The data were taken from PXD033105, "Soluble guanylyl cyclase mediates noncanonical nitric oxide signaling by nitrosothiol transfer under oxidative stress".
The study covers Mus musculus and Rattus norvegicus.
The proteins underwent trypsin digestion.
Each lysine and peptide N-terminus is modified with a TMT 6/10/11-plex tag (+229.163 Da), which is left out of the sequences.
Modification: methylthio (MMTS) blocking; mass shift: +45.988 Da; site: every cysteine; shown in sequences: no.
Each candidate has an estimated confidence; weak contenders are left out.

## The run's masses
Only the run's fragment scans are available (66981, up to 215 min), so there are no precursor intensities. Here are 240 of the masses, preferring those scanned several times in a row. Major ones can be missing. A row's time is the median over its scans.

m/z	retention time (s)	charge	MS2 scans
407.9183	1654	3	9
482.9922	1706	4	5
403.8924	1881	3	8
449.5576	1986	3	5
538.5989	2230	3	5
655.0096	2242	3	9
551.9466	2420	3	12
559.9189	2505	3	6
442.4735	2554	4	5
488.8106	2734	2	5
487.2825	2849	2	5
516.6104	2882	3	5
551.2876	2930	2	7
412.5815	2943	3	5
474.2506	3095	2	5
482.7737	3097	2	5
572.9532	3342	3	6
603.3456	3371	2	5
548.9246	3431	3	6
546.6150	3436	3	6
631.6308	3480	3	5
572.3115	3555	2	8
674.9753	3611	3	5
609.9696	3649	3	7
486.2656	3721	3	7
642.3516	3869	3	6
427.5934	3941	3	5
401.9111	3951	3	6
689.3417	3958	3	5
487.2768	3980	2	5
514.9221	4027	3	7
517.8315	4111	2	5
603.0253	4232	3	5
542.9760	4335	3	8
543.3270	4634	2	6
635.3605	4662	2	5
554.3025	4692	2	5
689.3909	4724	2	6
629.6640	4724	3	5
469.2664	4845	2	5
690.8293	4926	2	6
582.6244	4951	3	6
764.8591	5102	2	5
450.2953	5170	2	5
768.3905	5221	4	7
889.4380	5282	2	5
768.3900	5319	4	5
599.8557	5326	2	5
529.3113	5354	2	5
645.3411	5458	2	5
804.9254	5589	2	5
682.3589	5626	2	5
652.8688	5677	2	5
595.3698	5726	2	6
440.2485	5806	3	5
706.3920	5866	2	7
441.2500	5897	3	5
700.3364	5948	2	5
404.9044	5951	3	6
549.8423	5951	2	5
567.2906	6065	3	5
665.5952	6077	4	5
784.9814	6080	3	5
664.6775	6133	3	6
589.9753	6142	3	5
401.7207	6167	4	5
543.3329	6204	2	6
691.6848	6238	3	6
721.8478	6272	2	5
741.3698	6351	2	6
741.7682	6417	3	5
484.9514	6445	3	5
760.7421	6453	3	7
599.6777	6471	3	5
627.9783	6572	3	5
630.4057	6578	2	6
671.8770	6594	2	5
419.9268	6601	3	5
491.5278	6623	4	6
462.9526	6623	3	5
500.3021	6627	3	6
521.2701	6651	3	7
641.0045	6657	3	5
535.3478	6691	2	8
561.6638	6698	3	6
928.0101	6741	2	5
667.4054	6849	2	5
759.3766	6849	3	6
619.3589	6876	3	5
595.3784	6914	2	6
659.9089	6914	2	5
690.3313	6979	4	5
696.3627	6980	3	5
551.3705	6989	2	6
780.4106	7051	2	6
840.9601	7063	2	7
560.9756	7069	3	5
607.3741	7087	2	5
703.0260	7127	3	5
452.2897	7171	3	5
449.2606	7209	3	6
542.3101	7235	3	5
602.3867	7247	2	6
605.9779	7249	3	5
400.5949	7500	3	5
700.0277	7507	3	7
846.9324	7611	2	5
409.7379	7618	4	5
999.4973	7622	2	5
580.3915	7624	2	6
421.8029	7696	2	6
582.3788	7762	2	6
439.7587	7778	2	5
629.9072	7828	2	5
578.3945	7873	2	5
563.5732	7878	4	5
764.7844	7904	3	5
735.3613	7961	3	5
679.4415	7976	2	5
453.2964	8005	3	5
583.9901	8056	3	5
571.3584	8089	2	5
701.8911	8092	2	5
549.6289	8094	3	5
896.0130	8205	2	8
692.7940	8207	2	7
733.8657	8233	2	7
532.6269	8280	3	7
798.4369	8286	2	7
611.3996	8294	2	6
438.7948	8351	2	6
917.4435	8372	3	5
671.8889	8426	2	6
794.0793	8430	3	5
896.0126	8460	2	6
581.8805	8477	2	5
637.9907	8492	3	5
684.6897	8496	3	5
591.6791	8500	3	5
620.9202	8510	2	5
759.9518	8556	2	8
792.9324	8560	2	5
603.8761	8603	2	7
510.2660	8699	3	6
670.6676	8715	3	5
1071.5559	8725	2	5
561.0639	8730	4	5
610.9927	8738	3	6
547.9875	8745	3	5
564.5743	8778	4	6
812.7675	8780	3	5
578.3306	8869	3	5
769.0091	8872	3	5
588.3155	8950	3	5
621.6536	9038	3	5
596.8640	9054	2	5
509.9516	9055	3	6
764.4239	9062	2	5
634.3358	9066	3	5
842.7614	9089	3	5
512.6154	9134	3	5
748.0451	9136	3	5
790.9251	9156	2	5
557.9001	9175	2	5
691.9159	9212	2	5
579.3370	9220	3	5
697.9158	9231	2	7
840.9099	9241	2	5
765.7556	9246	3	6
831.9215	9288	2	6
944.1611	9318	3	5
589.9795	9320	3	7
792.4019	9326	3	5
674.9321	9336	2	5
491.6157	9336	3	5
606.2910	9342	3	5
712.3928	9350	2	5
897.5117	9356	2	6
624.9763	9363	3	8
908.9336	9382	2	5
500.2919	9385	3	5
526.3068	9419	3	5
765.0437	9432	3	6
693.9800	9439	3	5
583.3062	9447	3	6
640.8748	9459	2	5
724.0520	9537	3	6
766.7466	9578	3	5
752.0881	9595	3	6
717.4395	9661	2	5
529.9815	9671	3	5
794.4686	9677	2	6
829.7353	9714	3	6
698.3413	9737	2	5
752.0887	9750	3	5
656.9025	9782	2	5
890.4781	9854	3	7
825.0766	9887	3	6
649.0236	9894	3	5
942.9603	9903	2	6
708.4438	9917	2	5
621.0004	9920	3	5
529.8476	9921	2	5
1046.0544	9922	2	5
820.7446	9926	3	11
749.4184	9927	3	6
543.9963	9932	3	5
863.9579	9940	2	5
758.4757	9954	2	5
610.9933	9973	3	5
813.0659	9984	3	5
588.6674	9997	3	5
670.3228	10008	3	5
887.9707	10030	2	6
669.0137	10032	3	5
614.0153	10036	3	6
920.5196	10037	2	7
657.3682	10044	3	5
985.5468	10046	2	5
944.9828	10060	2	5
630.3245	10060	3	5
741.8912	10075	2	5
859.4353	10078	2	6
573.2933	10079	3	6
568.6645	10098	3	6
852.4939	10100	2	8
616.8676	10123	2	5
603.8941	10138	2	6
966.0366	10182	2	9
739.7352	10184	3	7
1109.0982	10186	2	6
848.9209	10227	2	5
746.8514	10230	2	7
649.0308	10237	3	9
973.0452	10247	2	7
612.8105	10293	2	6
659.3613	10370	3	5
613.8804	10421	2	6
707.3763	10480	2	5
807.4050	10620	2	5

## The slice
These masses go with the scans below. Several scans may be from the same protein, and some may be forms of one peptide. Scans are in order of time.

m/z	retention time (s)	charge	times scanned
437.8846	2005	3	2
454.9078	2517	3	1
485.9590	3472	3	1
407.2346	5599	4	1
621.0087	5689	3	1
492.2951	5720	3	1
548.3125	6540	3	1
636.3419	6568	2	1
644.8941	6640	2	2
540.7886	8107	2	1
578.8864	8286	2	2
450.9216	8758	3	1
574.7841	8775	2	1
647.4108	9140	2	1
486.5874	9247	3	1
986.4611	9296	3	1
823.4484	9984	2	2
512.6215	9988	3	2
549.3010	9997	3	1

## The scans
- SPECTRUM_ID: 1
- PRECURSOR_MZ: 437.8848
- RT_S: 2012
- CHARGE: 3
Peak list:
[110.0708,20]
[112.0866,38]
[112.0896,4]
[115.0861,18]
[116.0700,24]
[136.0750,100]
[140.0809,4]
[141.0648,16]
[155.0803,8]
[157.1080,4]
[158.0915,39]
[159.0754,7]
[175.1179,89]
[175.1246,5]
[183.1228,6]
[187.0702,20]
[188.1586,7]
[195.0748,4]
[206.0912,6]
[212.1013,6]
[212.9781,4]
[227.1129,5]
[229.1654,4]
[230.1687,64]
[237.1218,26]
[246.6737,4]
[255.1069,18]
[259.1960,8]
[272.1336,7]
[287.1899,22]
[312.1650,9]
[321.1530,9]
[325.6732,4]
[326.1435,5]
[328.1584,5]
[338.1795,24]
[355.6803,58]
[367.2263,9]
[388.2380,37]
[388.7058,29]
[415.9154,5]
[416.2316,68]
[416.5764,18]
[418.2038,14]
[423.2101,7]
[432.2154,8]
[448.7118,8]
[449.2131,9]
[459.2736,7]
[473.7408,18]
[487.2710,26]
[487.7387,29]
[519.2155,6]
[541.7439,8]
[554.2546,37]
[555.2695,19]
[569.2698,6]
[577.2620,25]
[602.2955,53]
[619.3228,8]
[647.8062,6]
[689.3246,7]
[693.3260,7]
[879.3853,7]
Top candidate: GEADRDTYR
ID confidence: confident, 99%
Competing matches: nothing close
Peaks accounted for: immonium R-NH3 112.0866, immonium Y 136.0750, y1-H2O 157.1080, y1-NH3 158.0915, int AD-CO 159.0754, y1 175.1179, int AD 187.0702, intact tag 230.1687, a1 259.1960, int DR 272.1336, b1 287.1899, y2-NH3 321.1530, y2 338.1795, y5++ 355.6803, a2 388.2380, b2 416.2316, y7++ 448.7118, a3 459.2736, b3 487.2710, b7++ 487.7387, y4 554.2546, b8++ 569.2698, b4 602.2955, y5-NH3 693.3260, y7-NH3 879.3853

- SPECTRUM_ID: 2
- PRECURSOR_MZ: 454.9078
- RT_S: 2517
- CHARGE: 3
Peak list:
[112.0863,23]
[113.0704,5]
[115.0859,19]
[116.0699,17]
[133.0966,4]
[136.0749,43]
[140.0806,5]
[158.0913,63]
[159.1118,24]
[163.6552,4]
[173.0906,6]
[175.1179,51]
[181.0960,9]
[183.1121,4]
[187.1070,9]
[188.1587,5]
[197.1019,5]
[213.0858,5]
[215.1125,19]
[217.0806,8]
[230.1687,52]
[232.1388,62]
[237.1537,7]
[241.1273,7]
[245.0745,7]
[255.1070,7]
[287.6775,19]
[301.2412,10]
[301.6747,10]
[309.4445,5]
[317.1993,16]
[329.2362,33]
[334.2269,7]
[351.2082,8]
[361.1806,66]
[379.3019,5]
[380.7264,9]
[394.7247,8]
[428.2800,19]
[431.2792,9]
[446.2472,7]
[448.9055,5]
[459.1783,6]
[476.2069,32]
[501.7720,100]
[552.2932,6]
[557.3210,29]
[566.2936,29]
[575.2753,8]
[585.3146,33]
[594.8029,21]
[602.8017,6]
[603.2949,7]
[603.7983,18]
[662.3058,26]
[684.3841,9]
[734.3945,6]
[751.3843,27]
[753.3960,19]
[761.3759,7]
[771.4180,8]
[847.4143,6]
Top candidate: SREVSVDEGR
ID confidence: confident, 99%
Competing matches: nothing close
Peaks accounted for: immonium R-NH3 112.0863, y1-NH3 158.0913, int VS-CO 159.1118, y1 175.1179, y3++ 181.0960, int VS 187.1070, y2-NH3 215.1125, int DE-CO 217.0806, intact tag 230.1687, y2 232.1388, b2++ 237.1537, int DE 245.0745, b3++ 301.6747, b1 317.1993, b4++ 351.2082, y3 361.1806, b5++ 394.7247, precursor-H2O+++ 448.9055, y4-NH3 459.1783, y4 476.2069, b7++ 501.7720, b8++ 566.2936, y5 575.2753, b3-NH3 585.3146, b9++ 594.8029, y6 662.3058, b4-NH3 684.3841, y7 761.3759, b5-NH3 771.4180

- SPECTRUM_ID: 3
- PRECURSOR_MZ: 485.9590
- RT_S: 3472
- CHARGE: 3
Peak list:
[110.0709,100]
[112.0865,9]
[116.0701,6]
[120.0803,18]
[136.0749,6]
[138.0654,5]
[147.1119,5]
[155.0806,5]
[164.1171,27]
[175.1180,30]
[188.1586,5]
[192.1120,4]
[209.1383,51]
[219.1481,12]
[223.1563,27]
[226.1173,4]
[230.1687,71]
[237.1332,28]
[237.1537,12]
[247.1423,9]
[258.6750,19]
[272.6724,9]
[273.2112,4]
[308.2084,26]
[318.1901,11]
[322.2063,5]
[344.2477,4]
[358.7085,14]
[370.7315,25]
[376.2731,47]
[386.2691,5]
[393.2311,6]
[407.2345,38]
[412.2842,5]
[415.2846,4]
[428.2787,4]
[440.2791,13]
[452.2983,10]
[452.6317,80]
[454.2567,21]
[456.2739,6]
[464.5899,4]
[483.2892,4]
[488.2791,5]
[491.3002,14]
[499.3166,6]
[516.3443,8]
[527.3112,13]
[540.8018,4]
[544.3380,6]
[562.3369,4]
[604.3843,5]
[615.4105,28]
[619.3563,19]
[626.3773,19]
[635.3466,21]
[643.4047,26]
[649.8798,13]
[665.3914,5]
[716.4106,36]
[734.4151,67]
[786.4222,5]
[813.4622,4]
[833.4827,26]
Top candidate: RSAVPPGADK
ID confidence: confident, 99%
Competing matches: nothing close
Peaks accounted for: immonium R-NH3 112.0865, int PGA 226.1173, intact tag 230.1687, b2++ 237.1537, b3++ 272.6724, b4++ 322.2063, y5++ 358.7085, b5++ 370.7315, y1 376.2731, b1 386.2691, y6++ 407.2345, b2-NH3 456.2739, b8++ 483.2892, y2 491.3002, a3 516.3443, b3-NH3 527.3112, b9++ 540.8018, b3 544.3380, y3 562.3369, a4 615.4105, y4 619.3563, b4-NH3 626.3773, b4 643.4047, y5 716.4106, y6 813.4622

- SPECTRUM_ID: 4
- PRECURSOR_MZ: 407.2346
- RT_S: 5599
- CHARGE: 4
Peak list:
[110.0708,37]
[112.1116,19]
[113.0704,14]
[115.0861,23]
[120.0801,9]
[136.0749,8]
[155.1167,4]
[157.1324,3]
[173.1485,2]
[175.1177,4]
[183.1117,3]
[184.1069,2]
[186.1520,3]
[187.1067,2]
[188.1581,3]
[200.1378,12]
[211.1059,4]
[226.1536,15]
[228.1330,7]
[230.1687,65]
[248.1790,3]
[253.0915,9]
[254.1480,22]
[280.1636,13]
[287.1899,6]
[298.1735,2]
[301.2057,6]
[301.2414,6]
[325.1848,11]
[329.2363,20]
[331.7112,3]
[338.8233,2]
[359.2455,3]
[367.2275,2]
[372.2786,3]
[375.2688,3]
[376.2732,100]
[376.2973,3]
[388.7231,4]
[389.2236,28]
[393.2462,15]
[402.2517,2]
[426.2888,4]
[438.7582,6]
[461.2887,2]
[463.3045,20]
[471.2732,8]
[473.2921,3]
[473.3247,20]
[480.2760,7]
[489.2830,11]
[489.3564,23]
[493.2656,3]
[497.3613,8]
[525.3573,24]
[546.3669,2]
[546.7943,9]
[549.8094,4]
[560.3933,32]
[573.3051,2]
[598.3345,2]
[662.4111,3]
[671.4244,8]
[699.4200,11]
Top candidate: VPVHDVTDASK
ID confidence: confident, 99%
Competing matches: nothing close
Peaks accounted for: immonium H 110.0708, intact tag 230.1687, int HD 253.0915, a1 301.2414, y4++ 325.1848, b1 329.2363, b4++ 331.7112, y1-NH3 359.2455, y1 376.2732, b5++ 389.2236, b2 426.2888, b6++ 438.7582, y2 463.3045, b7-H2O++ 480.2760, b7++ 489.2830, a3 497.3613, b3 525.3573, b8++ 546.7943, b9-H2O++ 573.3051, b4 662.4111

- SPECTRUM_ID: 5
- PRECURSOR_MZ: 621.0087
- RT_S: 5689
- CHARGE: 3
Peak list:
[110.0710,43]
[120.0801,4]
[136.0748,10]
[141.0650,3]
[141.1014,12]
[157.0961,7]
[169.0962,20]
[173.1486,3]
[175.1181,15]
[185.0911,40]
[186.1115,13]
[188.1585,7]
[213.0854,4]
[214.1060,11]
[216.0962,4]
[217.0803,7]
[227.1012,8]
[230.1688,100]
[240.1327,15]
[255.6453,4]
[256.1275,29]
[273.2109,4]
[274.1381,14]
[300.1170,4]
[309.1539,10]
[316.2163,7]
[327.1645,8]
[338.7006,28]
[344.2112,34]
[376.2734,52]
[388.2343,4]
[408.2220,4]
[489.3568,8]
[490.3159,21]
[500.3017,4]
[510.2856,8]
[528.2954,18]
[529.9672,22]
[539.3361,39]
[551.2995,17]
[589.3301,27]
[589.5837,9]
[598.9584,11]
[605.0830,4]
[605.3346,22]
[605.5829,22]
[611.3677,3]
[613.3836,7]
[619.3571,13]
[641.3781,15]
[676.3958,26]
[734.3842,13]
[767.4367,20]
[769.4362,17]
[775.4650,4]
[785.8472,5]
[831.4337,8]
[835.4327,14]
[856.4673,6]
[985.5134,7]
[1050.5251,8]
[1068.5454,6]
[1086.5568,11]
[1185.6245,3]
Top candidate: NPSLQSETVHYK
ID confidence: confident, 99%
Competing matches: nothing close
Peaks accounted for: immonium H 110.0710, immonium Y 136.0748, intact tag 230.1688, a1 316.2163, y3++ 338.7006, b1 344.2112, y1 376.2734, y4++ 388.2343, a3 500.3017, b3-H2O 510.2856, b3 528.2954, y2 539.3361, a4 613.3836, b4 641.3781, y3 676.3958, b5 769.4362, y4 775.4650, b6 856.4673, b7 985.5134, b8-H2O 1068.5454, b8 1086.5568, b9 1185.6245

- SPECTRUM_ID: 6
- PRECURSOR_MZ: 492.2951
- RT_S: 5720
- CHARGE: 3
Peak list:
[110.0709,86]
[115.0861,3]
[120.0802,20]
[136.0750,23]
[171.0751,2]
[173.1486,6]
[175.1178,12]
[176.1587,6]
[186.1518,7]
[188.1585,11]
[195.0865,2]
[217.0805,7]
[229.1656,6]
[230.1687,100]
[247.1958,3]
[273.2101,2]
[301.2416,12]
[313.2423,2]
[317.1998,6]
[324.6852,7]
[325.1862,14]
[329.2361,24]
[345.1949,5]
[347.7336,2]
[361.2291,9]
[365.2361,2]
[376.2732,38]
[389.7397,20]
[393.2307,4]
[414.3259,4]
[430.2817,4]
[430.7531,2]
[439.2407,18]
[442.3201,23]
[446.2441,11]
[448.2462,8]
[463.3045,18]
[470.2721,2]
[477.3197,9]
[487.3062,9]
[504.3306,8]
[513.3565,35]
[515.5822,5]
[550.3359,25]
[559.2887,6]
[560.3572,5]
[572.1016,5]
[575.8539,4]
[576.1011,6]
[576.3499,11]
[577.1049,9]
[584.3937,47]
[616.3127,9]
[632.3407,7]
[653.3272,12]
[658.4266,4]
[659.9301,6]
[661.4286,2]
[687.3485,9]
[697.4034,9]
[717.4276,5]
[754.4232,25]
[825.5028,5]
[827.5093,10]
Top candidate: VIAAHGFSSK
ID confidence: confident, 99%
Competing matches: nothing close
Peaks accounted for: immonium H 110.0709, immonium F 120.0802, int HG 195.0865, intact tag 230.1687, a1 301.2416, b1 329.2361, b5++ 361.2291, y1 376.2732, b6++ 389.7397, a2 414.3259, b2 442.3201, y6++ 446.2441, y2 463.3045, b3 513.3565, y3 550.3359, b4 584.3937, y4 697.4034, y5 754.4232

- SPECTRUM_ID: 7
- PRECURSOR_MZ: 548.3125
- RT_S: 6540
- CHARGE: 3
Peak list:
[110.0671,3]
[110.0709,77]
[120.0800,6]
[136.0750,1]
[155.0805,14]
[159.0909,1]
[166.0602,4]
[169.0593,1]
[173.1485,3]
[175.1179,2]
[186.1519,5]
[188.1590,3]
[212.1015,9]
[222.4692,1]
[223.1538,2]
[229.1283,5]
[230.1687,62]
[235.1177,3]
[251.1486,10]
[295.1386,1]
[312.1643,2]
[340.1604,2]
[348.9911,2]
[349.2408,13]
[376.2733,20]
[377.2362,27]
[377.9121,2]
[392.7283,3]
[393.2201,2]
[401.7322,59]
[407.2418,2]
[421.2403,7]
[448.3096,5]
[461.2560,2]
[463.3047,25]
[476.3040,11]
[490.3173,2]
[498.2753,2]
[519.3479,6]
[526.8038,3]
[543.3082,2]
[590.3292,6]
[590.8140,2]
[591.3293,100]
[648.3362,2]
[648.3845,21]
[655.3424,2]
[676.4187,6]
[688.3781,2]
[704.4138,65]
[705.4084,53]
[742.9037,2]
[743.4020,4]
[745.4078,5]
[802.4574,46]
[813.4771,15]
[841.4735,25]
Top candidate: FVDLHPGGQSK
ID confidence: confident, 99%
Competing matches: nothing close
Peaks accounted for: immonium H 110.0709, immonium F 120.0800, int PG 155.0805, int PGG 212.1015, y2-H2O++ 223.1538, intact tag 230.1687, int HP 235.1177, int LH 251.1486, int PGGQ 340.1604, a1 349.2408, y1 376.2733, b1 377.2362, y6-H2O++ 392.7283, y6-NH3++ 393.2201, y6++ 401.7322, b5++ 421.2403, a2 448.3096, y7-H2O++ 461.2560, y2 463.3047, b2 476.3040, b7++ 498.2753, y8++ 526.8038, b9++ 590.8140, b3 591.3293, y4 648.3845, a4 676.4187, y5-NH3 688.3781, b4 704.4138, y5 705.4084, y6 802.4574, a5 813.4771, b5 841.4735

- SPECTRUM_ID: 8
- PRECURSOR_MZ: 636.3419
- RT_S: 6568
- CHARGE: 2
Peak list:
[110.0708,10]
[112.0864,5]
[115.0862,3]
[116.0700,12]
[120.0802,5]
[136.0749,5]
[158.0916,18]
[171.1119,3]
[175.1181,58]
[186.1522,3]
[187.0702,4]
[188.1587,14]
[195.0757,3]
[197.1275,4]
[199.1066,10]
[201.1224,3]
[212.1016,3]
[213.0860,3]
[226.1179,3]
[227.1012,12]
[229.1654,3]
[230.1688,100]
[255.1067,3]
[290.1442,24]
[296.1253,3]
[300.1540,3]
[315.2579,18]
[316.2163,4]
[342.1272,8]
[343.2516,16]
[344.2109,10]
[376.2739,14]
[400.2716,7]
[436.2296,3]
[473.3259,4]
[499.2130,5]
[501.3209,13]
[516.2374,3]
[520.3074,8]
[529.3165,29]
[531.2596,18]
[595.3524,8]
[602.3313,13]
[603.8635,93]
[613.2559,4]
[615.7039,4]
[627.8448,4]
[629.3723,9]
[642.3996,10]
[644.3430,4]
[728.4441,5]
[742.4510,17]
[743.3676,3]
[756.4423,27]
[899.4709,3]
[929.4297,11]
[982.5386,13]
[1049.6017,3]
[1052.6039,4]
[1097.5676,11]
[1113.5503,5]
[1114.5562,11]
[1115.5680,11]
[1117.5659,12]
Top candidate: IGELNPEDR
ID confidence: confident, 99%
Competing matches: nothing close
Peaks accounted for: immonium R-NH3 112.0864, y1-NH3 158.0916, y1 175.1181, intact tag 230.1688, y2 290.1442, int GEL 300.1540, a1 315.2579, int PED 342.1272, b1 343.2516, b2 400.2716, y4-NH3 499.2130, a3 501.3209, y4 516.2374, b3 529.3165, y5-NH3 613.2559, b4 642.3996, a5 728.4441, y6 743.3676, b5 756.4423, y8 929.4297, b7 982.5386, b8 1097.5676
Probably co-isolated: EGDLLAAQAR (2+, m/z 636.86): b3 531.2596, y6 629.3723, b4 644.3430, y7 742.4510

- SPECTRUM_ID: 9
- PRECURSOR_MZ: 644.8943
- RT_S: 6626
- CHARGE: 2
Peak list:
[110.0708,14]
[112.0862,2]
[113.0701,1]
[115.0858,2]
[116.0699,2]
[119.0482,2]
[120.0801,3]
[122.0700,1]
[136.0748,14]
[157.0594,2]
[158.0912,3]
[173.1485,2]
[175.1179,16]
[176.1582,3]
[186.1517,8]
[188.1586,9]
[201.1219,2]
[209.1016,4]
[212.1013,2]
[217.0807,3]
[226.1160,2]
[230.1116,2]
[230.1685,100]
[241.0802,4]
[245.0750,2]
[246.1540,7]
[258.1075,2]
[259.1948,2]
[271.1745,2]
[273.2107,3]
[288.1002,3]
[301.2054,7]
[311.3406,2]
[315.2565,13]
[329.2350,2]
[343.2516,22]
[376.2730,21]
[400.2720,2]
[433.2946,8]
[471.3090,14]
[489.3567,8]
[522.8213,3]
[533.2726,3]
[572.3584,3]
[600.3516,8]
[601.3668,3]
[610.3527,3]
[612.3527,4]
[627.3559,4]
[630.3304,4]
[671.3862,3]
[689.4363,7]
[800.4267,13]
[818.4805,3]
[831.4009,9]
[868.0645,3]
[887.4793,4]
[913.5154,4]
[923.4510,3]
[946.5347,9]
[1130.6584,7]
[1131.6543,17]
Top candidate: LQEAEIK
ID confidence: probable, 85%
Competing matches: IQEAEIK [unlikely, 15%]
Peaks accounted for (first sequence): intact tag 230.1685, a1 315.2565, b1 343.2516, y1 376.2730, b2 471.3090, y2 489.3567, a3 572.3584, b3 600.3516, y3-NH3 601.3668, b4 671.3862, y4 689.4363, b5 800.4267, y5 818.4805, b6 913.5154, y6 946.5347

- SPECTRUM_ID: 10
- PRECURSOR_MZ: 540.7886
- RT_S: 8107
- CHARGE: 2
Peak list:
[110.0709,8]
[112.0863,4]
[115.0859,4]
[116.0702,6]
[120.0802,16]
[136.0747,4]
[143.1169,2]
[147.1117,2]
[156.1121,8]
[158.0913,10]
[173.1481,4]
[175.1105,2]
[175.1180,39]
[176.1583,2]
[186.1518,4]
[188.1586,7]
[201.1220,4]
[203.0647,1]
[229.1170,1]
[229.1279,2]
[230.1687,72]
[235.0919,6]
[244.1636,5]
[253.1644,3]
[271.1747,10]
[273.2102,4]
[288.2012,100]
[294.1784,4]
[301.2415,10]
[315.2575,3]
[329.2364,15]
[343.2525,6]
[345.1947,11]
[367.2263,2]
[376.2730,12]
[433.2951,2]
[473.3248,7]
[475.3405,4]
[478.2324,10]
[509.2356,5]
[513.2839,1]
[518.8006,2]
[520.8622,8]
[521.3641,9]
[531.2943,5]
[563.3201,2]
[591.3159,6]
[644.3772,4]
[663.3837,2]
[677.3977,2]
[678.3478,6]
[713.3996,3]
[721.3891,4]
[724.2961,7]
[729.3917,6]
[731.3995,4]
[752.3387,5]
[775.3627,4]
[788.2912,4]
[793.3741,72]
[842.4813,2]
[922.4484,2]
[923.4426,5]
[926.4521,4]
Top candidate: VCLSDLR
ID confidence: probable, 85%
Competing matches: VCISDLR [unlikely, 15%]
Peaks accounted for (first sequence): immonium R-NH3 112.0863, y1-NH3 158.0913, y1 175.1180, int LS 201.1220, int SD 203.0647, int DL 229.1170, intact tag 230.1687, y2-NH3 271.1747, y2 288.2012, a1 301.2415, b1 329.2364, b2 478.2324, a3 563.3201, b3 591.3159, b4 678.3478, y6 752.3387, b5-H2O 775.3627, b5 793.3741

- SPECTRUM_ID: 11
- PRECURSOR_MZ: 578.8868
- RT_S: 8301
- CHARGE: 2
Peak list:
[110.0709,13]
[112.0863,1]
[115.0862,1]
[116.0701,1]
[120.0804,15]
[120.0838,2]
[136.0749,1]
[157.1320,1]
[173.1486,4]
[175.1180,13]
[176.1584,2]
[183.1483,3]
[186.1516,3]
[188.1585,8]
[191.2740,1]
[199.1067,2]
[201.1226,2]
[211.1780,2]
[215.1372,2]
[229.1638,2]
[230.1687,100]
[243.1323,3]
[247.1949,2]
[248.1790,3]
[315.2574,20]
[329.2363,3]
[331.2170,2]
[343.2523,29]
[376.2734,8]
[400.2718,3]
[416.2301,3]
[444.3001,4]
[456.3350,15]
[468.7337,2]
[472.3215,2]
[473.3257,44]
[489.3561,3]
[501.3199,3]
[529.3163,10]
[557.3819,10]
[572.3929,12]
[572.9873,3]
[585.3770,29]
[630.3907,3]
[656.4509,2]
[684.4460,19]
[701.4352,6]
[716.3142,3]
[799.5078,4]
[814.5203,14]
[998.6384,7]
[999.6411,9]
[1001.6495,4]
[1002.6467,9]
Top candidate: unknown

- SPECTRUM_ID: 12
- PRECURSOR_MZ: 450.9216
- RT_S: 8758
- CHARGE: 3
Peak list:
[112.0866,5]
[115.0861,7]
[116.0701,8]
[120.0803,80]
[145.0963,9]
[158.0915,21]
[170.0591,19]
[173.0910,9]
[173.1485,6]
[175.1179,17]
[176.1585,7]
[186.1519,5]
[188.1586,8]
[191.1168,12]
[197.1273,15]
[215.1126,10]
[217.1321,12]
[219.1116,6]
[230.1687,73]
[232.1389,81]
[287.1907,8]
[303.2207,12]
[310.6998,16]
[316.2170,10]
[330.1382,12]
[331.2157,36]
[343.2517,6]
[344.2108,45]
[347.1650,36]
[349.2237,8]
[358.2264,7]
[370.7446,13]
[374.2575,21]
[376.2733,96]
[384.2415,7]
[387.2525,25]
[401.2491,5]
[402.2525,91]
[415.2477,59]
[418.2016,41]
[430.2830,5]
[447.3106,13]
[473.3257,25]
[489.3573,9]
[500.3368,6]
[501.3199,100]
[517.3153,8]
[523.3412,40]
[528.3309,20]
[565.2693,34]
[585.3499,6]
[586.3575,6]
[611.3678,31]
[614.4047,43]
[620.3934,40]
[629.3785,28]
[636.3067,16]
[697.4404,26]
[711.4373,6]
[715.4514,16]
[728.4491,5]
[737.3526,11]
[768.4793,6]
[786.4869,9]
Top candidate: TLGLTVNM[Oxidation]TR
ID confidence: probable, 95%
Competing matches: nothing close
Peaks accounted for: immonium R-NH3 112.0866, y1-NH3 158.0915, y1 175.1179, intact tag 230.1687, a1 303.2207, b1 331.2157, a3 473.3257, b3 501.3199, b4 614.4047, y5 636.3067, b5-H2O 697.4404, b5 715.4514, y6 737.3526
Probably co-isolated: NAITVPFK (3+, m/z 449.95): y1 376.2733, b2 415.2477, y2 523.3412, b3 528.3309, y3 620.3934, b4 629.3785, b5 728.4491

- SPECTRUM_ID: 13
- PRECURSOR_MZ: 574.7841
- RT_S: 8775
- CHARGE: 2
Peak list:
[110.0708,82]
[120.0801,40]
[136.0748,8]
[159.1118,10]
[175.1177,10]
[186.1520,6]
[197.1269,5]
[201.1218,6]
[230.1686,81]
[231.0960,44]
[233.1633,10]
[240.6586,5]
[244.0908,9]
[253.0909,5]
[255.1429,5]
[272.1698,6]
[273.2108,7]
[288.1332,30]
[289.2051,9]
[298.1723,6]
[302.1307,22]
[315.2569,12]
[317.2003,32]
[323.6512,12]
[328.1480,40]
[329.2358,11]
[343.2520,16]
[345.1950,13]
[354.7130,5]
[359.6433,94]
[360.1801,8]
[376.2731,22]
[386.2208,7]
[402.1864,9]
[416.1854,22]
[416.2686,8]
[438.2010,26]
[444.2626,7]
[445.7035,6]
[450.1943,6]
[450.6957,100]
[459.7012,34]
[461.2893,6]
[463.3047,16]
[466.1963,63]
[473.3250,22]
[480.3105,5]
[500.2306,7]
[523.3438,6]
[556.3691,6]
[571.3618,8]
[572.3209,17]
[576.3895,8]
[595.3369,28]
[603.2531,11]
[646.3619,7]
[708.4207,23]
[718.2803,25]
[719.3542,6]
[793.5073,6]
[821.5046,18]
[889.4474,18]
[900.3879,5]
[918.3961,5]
Top candidate: SCHDLSVL
ID confidence: probable, 90%
Competing matches: nothing close
Peaks accounted for: immonium H 110.0708, int LS 201.1218, intact tag 230.1686, int HD 253.0909, a1 289.2051, b1 317.2003, b4++ 359.6433, b5++ 416.1854, a2 438.2010, b6-H2O++ 450.6957, b6++ 459.7012, b2 466.1963, b7-H2O++ 500.2306, b3 603.2531, b4 718.2803, b6-H2O 900.3879, b6 918.3961

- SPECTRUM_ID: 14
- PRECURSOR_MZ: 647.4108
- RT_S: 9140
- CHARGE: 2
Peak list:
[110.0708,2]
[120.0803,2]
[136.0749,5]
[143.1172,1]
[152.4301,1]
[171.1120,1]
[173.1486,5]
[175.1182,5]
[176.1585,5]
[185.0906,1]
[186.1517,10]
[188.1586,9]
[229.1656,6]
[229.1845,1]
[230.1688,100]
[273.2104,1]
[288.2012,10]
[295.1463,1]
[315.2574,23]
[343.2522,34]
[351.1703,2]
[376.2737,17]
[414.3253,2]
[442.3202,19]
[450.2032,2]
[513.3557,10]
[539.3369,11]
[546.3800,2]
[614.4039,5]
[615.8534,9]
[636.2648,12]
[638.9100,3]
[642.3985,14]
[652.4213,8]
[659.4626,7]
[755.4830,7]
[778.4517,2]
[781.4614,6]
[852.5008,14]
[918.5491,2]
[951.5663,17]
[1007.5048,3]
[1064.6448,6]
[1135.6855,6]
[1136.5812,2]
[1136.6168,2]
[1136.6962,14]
Top candidate: IVAEYLK
ID confidence: possible, 40%
Competing matches: IVAYELK [unlikely, 35%]
Peaks accounted for (first sequence): immonium Y 136.0749, int VA-CO 143.1172, int VA 171.1120, intact tag 230.1688, a1 315.2574, b1 343.2522, y1 376.2737, a2 414.3253, b2 442.3202, b3 513.3557, a4 614.4039, b4 642.3985, y3 652.4213, y4 781.4614, y5 852.5008, b6 918.5491, y6 951.5663

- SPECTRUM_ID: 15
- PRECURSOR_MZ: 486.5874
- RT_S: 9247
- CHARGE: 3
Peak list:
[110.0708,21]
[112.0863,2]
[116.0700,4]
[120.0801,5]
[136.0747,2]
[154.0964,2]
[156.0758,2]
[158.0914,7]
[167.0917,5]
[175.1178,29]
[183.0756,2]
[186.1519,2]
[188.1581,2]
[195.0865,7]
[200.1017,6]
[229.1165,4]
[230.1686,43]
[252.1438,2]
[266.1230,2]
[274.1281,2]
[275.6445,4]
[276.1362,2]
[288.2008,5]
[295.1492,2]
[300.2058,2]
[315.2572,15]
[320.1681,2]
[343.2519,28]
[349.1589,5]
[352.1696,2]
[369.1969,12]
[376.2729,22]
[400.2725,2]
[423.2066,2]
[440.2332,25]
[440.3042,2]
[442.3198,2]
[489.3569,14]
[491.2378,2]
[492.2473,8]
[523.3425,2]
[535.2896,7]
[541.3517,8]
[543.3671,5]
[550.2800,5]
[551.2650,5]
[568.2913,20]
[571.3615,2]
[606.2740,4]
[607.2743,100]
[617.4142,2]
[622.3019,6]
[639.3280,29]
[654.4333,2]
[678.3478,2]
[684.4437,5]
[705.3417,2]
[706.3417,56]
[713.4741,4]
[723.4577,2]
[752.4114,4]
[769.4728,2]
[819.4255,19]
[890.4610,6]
Top candidate: LCDVLAQAGHR
ID confidence: confident, 99%
Competing matches: nothing close
Peaks accounted for: immonium H 110.0708, immonium R-NH3 112.0863, y1-NH3 158.0914, int GH-CO 167.0917, y1 175.1178, int GH 195.0865, int AQ 200.1017, intact tag 230.1686, int AGH 266.1230, y5-NH3++ 276.1362, y2-NH3 295.1492, a1 315.2572, y6++ 320.1681, b1 343.2519, y3-NH3 352.1696, y3 369.1969, y4-NH3 423.2066, y4 440.2332, b2 492.2473, y5-NH3 551.2650, y5 568.2913, b3 607.2743, y6-NH3 622.3019, y6 639.3280, a4 678.3478, b4 706.3417, y7 752.4114, b5 819.4255, b6 890.4610

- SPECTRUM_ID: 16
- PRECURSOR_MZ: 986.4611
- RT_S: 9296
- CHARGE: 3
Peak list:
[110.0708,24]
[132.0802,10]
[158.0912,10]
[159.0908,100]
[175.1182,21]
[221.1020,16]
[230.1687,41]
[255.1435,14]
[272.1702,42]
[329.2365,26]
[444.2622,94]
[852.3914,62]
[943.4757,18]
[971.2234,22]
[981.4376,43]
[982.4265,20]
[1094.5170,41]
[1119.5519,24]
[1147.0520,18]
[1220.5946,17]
Top candidate: VDVSM[Oxidation]DGGLTWQEAELEGEEQHPR
ID confidence: probable, 90%
Competing matches: nothing close
Peaks accounted for: immonium H 110.0708, y1-NH3 158.0912, immonium W 159.0908, y1 175.1182, intact tag 230.1687, y2-NH3 255.1435, y2 272.1702, b1 329.2365, b2 444.2622, y7 852.3914, y8 981.4376, y9 1094.5170, b9 1119.5519, b10 1220.5946

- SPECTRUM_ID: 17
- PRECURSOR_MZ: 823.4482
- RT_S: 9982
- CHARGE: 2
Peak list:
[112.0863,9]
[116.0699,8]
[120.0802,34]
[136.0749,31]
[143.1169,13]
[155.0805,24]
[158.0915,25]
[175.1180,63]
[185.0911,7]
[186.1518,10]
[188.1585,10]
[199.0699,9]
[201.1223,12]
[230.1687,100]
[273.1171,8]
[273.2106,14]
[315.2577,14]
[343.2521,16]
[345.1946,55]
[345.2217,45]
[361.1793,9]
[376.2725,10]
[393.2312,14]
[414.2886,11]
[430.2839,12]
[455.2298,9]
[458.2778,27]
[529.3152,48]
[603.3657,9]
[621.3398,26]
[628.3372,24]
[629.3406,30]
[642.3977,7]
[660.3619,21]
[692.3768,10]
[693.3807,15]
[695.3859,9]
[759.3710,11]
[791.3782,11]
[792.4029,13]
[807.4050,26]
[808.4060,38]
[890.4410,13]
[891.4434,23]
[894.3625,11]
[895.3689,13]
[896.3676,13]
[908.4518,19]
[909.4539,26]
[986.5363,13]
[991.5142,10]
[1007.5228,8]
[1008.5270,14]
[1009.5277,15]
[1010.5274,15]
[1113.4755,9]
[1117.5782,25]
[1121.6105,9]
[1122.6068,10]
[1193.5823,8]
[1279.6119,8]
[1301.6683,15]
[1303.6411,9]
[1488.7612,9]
Top candidate: IAN[Deamidated]LQTDLSDGLR
ID confidence: confident, 99%
Competing matches: nothing close
Peaks accounted for: immonium R-NH3 112.0863, y1-NH3 158.0915, y1 175.1180, intact tag 230.1687, a1 315.2577, b1 343.2521, y3 345.2217, b2 414.2886, b3 529.3152, b4 642.3977, y6 660.3619, b7 986.5363, y10 1117.5782, b10 1301.6683, y12 1303.6411

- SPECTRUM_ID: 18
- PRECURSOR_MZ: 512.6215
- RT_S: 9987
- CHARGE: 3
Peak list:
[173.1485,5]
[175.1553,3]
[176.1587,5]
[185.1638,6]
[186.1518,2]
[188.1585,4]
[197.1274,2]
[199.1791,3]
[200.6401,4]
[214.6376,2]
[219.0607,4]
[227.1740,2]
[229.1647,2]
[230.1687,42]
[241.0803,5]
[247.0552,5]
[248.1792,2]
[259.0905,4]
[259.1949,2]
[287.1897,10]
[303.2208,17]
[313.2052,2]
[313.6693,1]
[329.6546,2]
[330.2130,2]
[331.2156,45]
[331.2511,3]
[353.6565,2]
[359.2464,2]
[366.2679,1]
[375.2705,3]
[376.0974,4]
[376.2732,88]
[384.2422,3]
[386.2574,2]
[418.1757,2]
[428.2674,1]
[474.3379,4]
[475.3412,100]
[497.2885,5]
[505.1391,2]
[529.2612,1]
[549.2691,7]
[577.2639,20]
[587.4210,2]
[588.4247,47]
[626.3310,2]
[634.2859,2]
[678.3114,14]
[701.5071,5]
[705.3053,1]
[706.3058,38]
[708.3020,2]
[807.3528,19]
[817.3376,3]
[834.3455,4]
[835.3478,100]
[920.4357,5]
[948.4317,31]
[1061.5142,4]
Top candidate: TPCEEILVK
ID confidence: confident, 99%
Competing matches: nothing close
Peaks accounted for: int IL-CO 199.1791, int PC-CO 219.0607, int IL 227.1740, intact tag 230.1687, int EE-H2O 241.0803, int PC 247.0552, int EE 259.0905, a1 303.2208, b1 331.2156, y1-NH3 359.2464, int PCE 376.0974, y1 376.2732, b2 428.2674, y2 475.3412, int PCEE 505.1391, a3 549.2691, b3 577.2639, y3 588.4247, a4 678.3114, y4 701.5071, b4 706.3058, a5 807.3528, b5-H2O 817.3376, b5 835.3478, a6 920.4357, b6 948.4317, b7 1061.5142

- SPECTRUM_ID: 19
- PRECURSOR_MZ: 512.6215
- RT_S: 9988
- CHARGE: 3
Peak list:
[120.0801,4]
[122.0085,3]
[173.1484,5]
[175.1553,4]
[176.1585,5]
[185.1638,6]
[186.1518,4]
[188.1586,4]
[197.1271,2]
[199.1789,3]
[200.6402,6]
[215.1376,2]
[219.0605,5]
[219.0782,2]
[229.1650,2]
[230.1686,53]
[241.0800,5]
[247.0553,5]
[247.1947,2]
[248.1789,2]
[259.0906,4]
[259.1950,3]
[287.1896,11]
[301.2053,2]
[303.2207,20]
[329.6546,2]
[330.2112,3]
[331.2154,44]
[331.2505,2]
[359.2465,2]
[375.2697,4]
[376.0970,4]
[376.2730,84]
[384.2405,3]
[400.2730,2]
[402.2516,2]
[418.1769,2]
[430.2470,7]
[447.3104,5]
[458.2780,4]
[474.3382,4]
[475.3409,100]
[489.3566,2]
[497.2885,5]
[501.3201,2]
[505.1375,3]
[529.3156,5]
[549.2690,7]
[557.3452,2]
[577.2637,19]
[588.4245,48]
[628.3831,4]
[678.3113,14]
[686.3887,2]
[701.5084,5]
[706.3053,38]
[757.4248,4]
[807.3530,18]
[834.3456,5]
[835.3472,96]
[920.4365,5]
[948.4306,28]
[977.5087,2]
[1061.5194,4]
The same precursor as scan 18 and at about the same time. Recurring here: that scan's b4, b5, b6, b7, y1, y2, y3 and y4.
Top candidate: TPCEEILVK
ID confidence: confident, 99%
Competing matches: nothing close
Peaks accounted for: int PC-CO 219.0605, intact tag 230.1686, int EE-H2O 241.0800, int PC 247.0553, int EE 259.0906, a1 303.2207, b1 331.2154, y1-NH3 359.2465, int PCE 376.0970, y1 376.2730, a2 400.2730, y2 475.3409, int PCEE 505.1375, a3 549.2690, b3 577.2637, y3 588.4245, a4 678.3113, y4 701.5084, b4 706.3053, a5 807.3530, b5 835.3472, a6 920.4365, b6 948.4306, b7 1061.5194

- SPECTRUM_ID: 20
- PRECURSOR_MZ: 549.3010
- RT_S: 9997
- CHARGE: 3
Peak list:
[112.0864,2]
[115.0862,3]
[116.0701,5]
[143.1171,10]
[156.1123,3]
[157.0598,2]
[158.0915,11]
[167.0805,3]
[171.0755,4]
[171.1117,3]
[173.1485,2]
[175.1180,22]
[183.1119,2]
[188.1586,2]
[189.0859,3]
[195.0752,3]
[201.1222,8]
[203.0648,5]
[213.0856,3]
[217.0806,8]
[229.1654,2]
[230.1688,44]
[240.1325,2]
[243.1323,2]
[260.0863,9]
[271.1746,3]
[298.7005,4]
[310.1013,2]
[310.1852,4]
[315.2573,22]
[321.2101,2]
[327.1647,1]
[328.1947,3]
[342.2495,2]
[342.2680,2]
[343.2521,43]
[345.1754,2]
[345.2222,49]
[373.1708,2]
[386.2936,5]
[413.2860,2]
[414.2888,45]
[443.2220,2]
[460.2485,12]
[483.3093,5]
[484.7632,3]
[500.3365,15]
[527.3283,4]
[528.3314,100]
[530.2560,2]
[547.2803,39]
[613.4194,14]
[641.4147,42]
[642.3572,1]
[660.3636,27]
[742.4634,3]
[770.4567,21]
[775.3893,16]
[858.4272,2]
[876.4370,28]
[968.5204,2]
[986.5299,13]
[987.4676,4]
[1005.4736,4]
The same neutral mass as scan 17, in a different charge state and at about the same time. A modification may sit on another residue here, which would move the fragments between the two sites. Recurring here: that scan's b1, b2, b7, y1, y3 and y6.
Top candidate: IANLQ[Deamidated]TDLSDGLR
ID confidence: confident, 99%
Competing matches: nothing close
Peaks accounted for: immonium R-NH3 112.0864, int GL-CO 143.1171, y1-NH3 158.0915, int GL 171.1117, y1 175.1180, int LS-H2O 183.1119, int TD-CO 189.0859, int LS 201.1222, int SD 203.0648, int TD 217.0806, intact tag 230.1688, int LQ[Deamidated] 243.1323, int SDG 260.0863, y2-NH3 271.1746, a1 315.2573, y3-NH3 328.1947, b1 343.2521, y3 345.2222, int LSDG 373.1708, a2 386.2936, b2 414.2888, y4-NH3 443.2220, y4 460.2485, a3 500.3365, b3 528.3314, y5-NH3 530.2560, y5 547.2803, a4 613.4194, b4 641.4147, y6-H2O 642.3572, y6 660.3636, a5 742.4634, b5 770.4567, y7 775.3893, y8-H2O 858.4272, y8 876.4370, b7-H2O 968.5204, b7 986.5299, y9-H2O 987.4676, y9 1005.4736

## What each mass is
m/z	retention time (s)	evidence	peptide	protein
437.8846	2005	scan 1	GEADRDTYR	Rps10
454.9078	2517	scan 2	SREVSVDEGR	Rrad
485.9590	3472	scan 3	RSAVPPGADK	Rps10
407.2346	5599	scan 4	VPVHDVTDASK	Flna
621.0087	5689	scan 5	NPSLQSETVHYK	Mgrn1
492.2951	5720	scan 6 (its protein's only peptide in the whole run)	VIAAHGFSSK	B3galnt1 (rests on one peptide)
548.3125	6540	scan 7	FVDLHPGGQSK	Suox
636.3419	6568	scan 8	IGELNPEDR	Suox
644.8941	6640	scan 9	LQEAEIK	Clip1
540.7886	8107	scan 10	VCLSDLR	Mgrn1 (or a close relative)
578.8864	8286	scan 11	no label	-
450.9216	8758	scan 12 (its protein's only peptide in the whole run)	TLGLTVNM[Oxidation]TR	Usp47 (rests on one peptide)
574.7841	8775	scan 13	SCHDLSVL	Rrad (or a close relative)
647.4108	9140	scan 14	IVAEYLK (only a guess)	-
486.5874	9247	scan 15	LCDVLAQAGHR	Suox
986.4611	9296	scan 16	VDVSM[Oxidation]DGGLTWQEAELEGEEQHPR	Suox
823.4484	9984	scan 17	IAN[Deamidated]LQTDLSDGLR	Flna
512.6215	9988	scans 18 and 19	TPCEEILVK	Flna
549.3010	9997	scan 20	IANLQ[Deamidated]TDLSDGLR	Flna

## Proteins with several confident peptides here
- Scans 1 and 3: 2 peptides of Small ribosomal subunit protein eS10 (Rps10, P63326, Rattus norvegicus). These scans cover residues 120-138 of its 165 residues.
- Scans 2 and 13: 2 peptides of GTP-binding protein RAD (Rrad, P55043, Rattus norvegicus). These scans cover residues 208-217 and 299-306 of its 306 residues. 1 of the peptides could also come from a close relative.
- Scans 4, 17, 18, 19 and 20: 3 peptides of Filamin-A (Flna, Q8BTM8, Mus musculus). These scans cover residues 64-76, 1440-1450 and 2599-2607 of its 2647 residues.
- Scans 5 and 10: 2 peptides of E3 ubiquitin-protein ligase MGRN1 (Mgrn1, Q5XIQ4, Rattus norvegicus). These scans cover residues 154-165 and 281-287 of its 533 residues. 1 of the peptides could also come from a close relative.
- Scans 7, 8, 15 and 16: 4 peptides of Sulfite oxidase, mitochondrial (Suox, Q07116, Rattus norvegicus). These scans cover residues 115-125, 158-166, 299-309 and 461-484 of its 546 residues.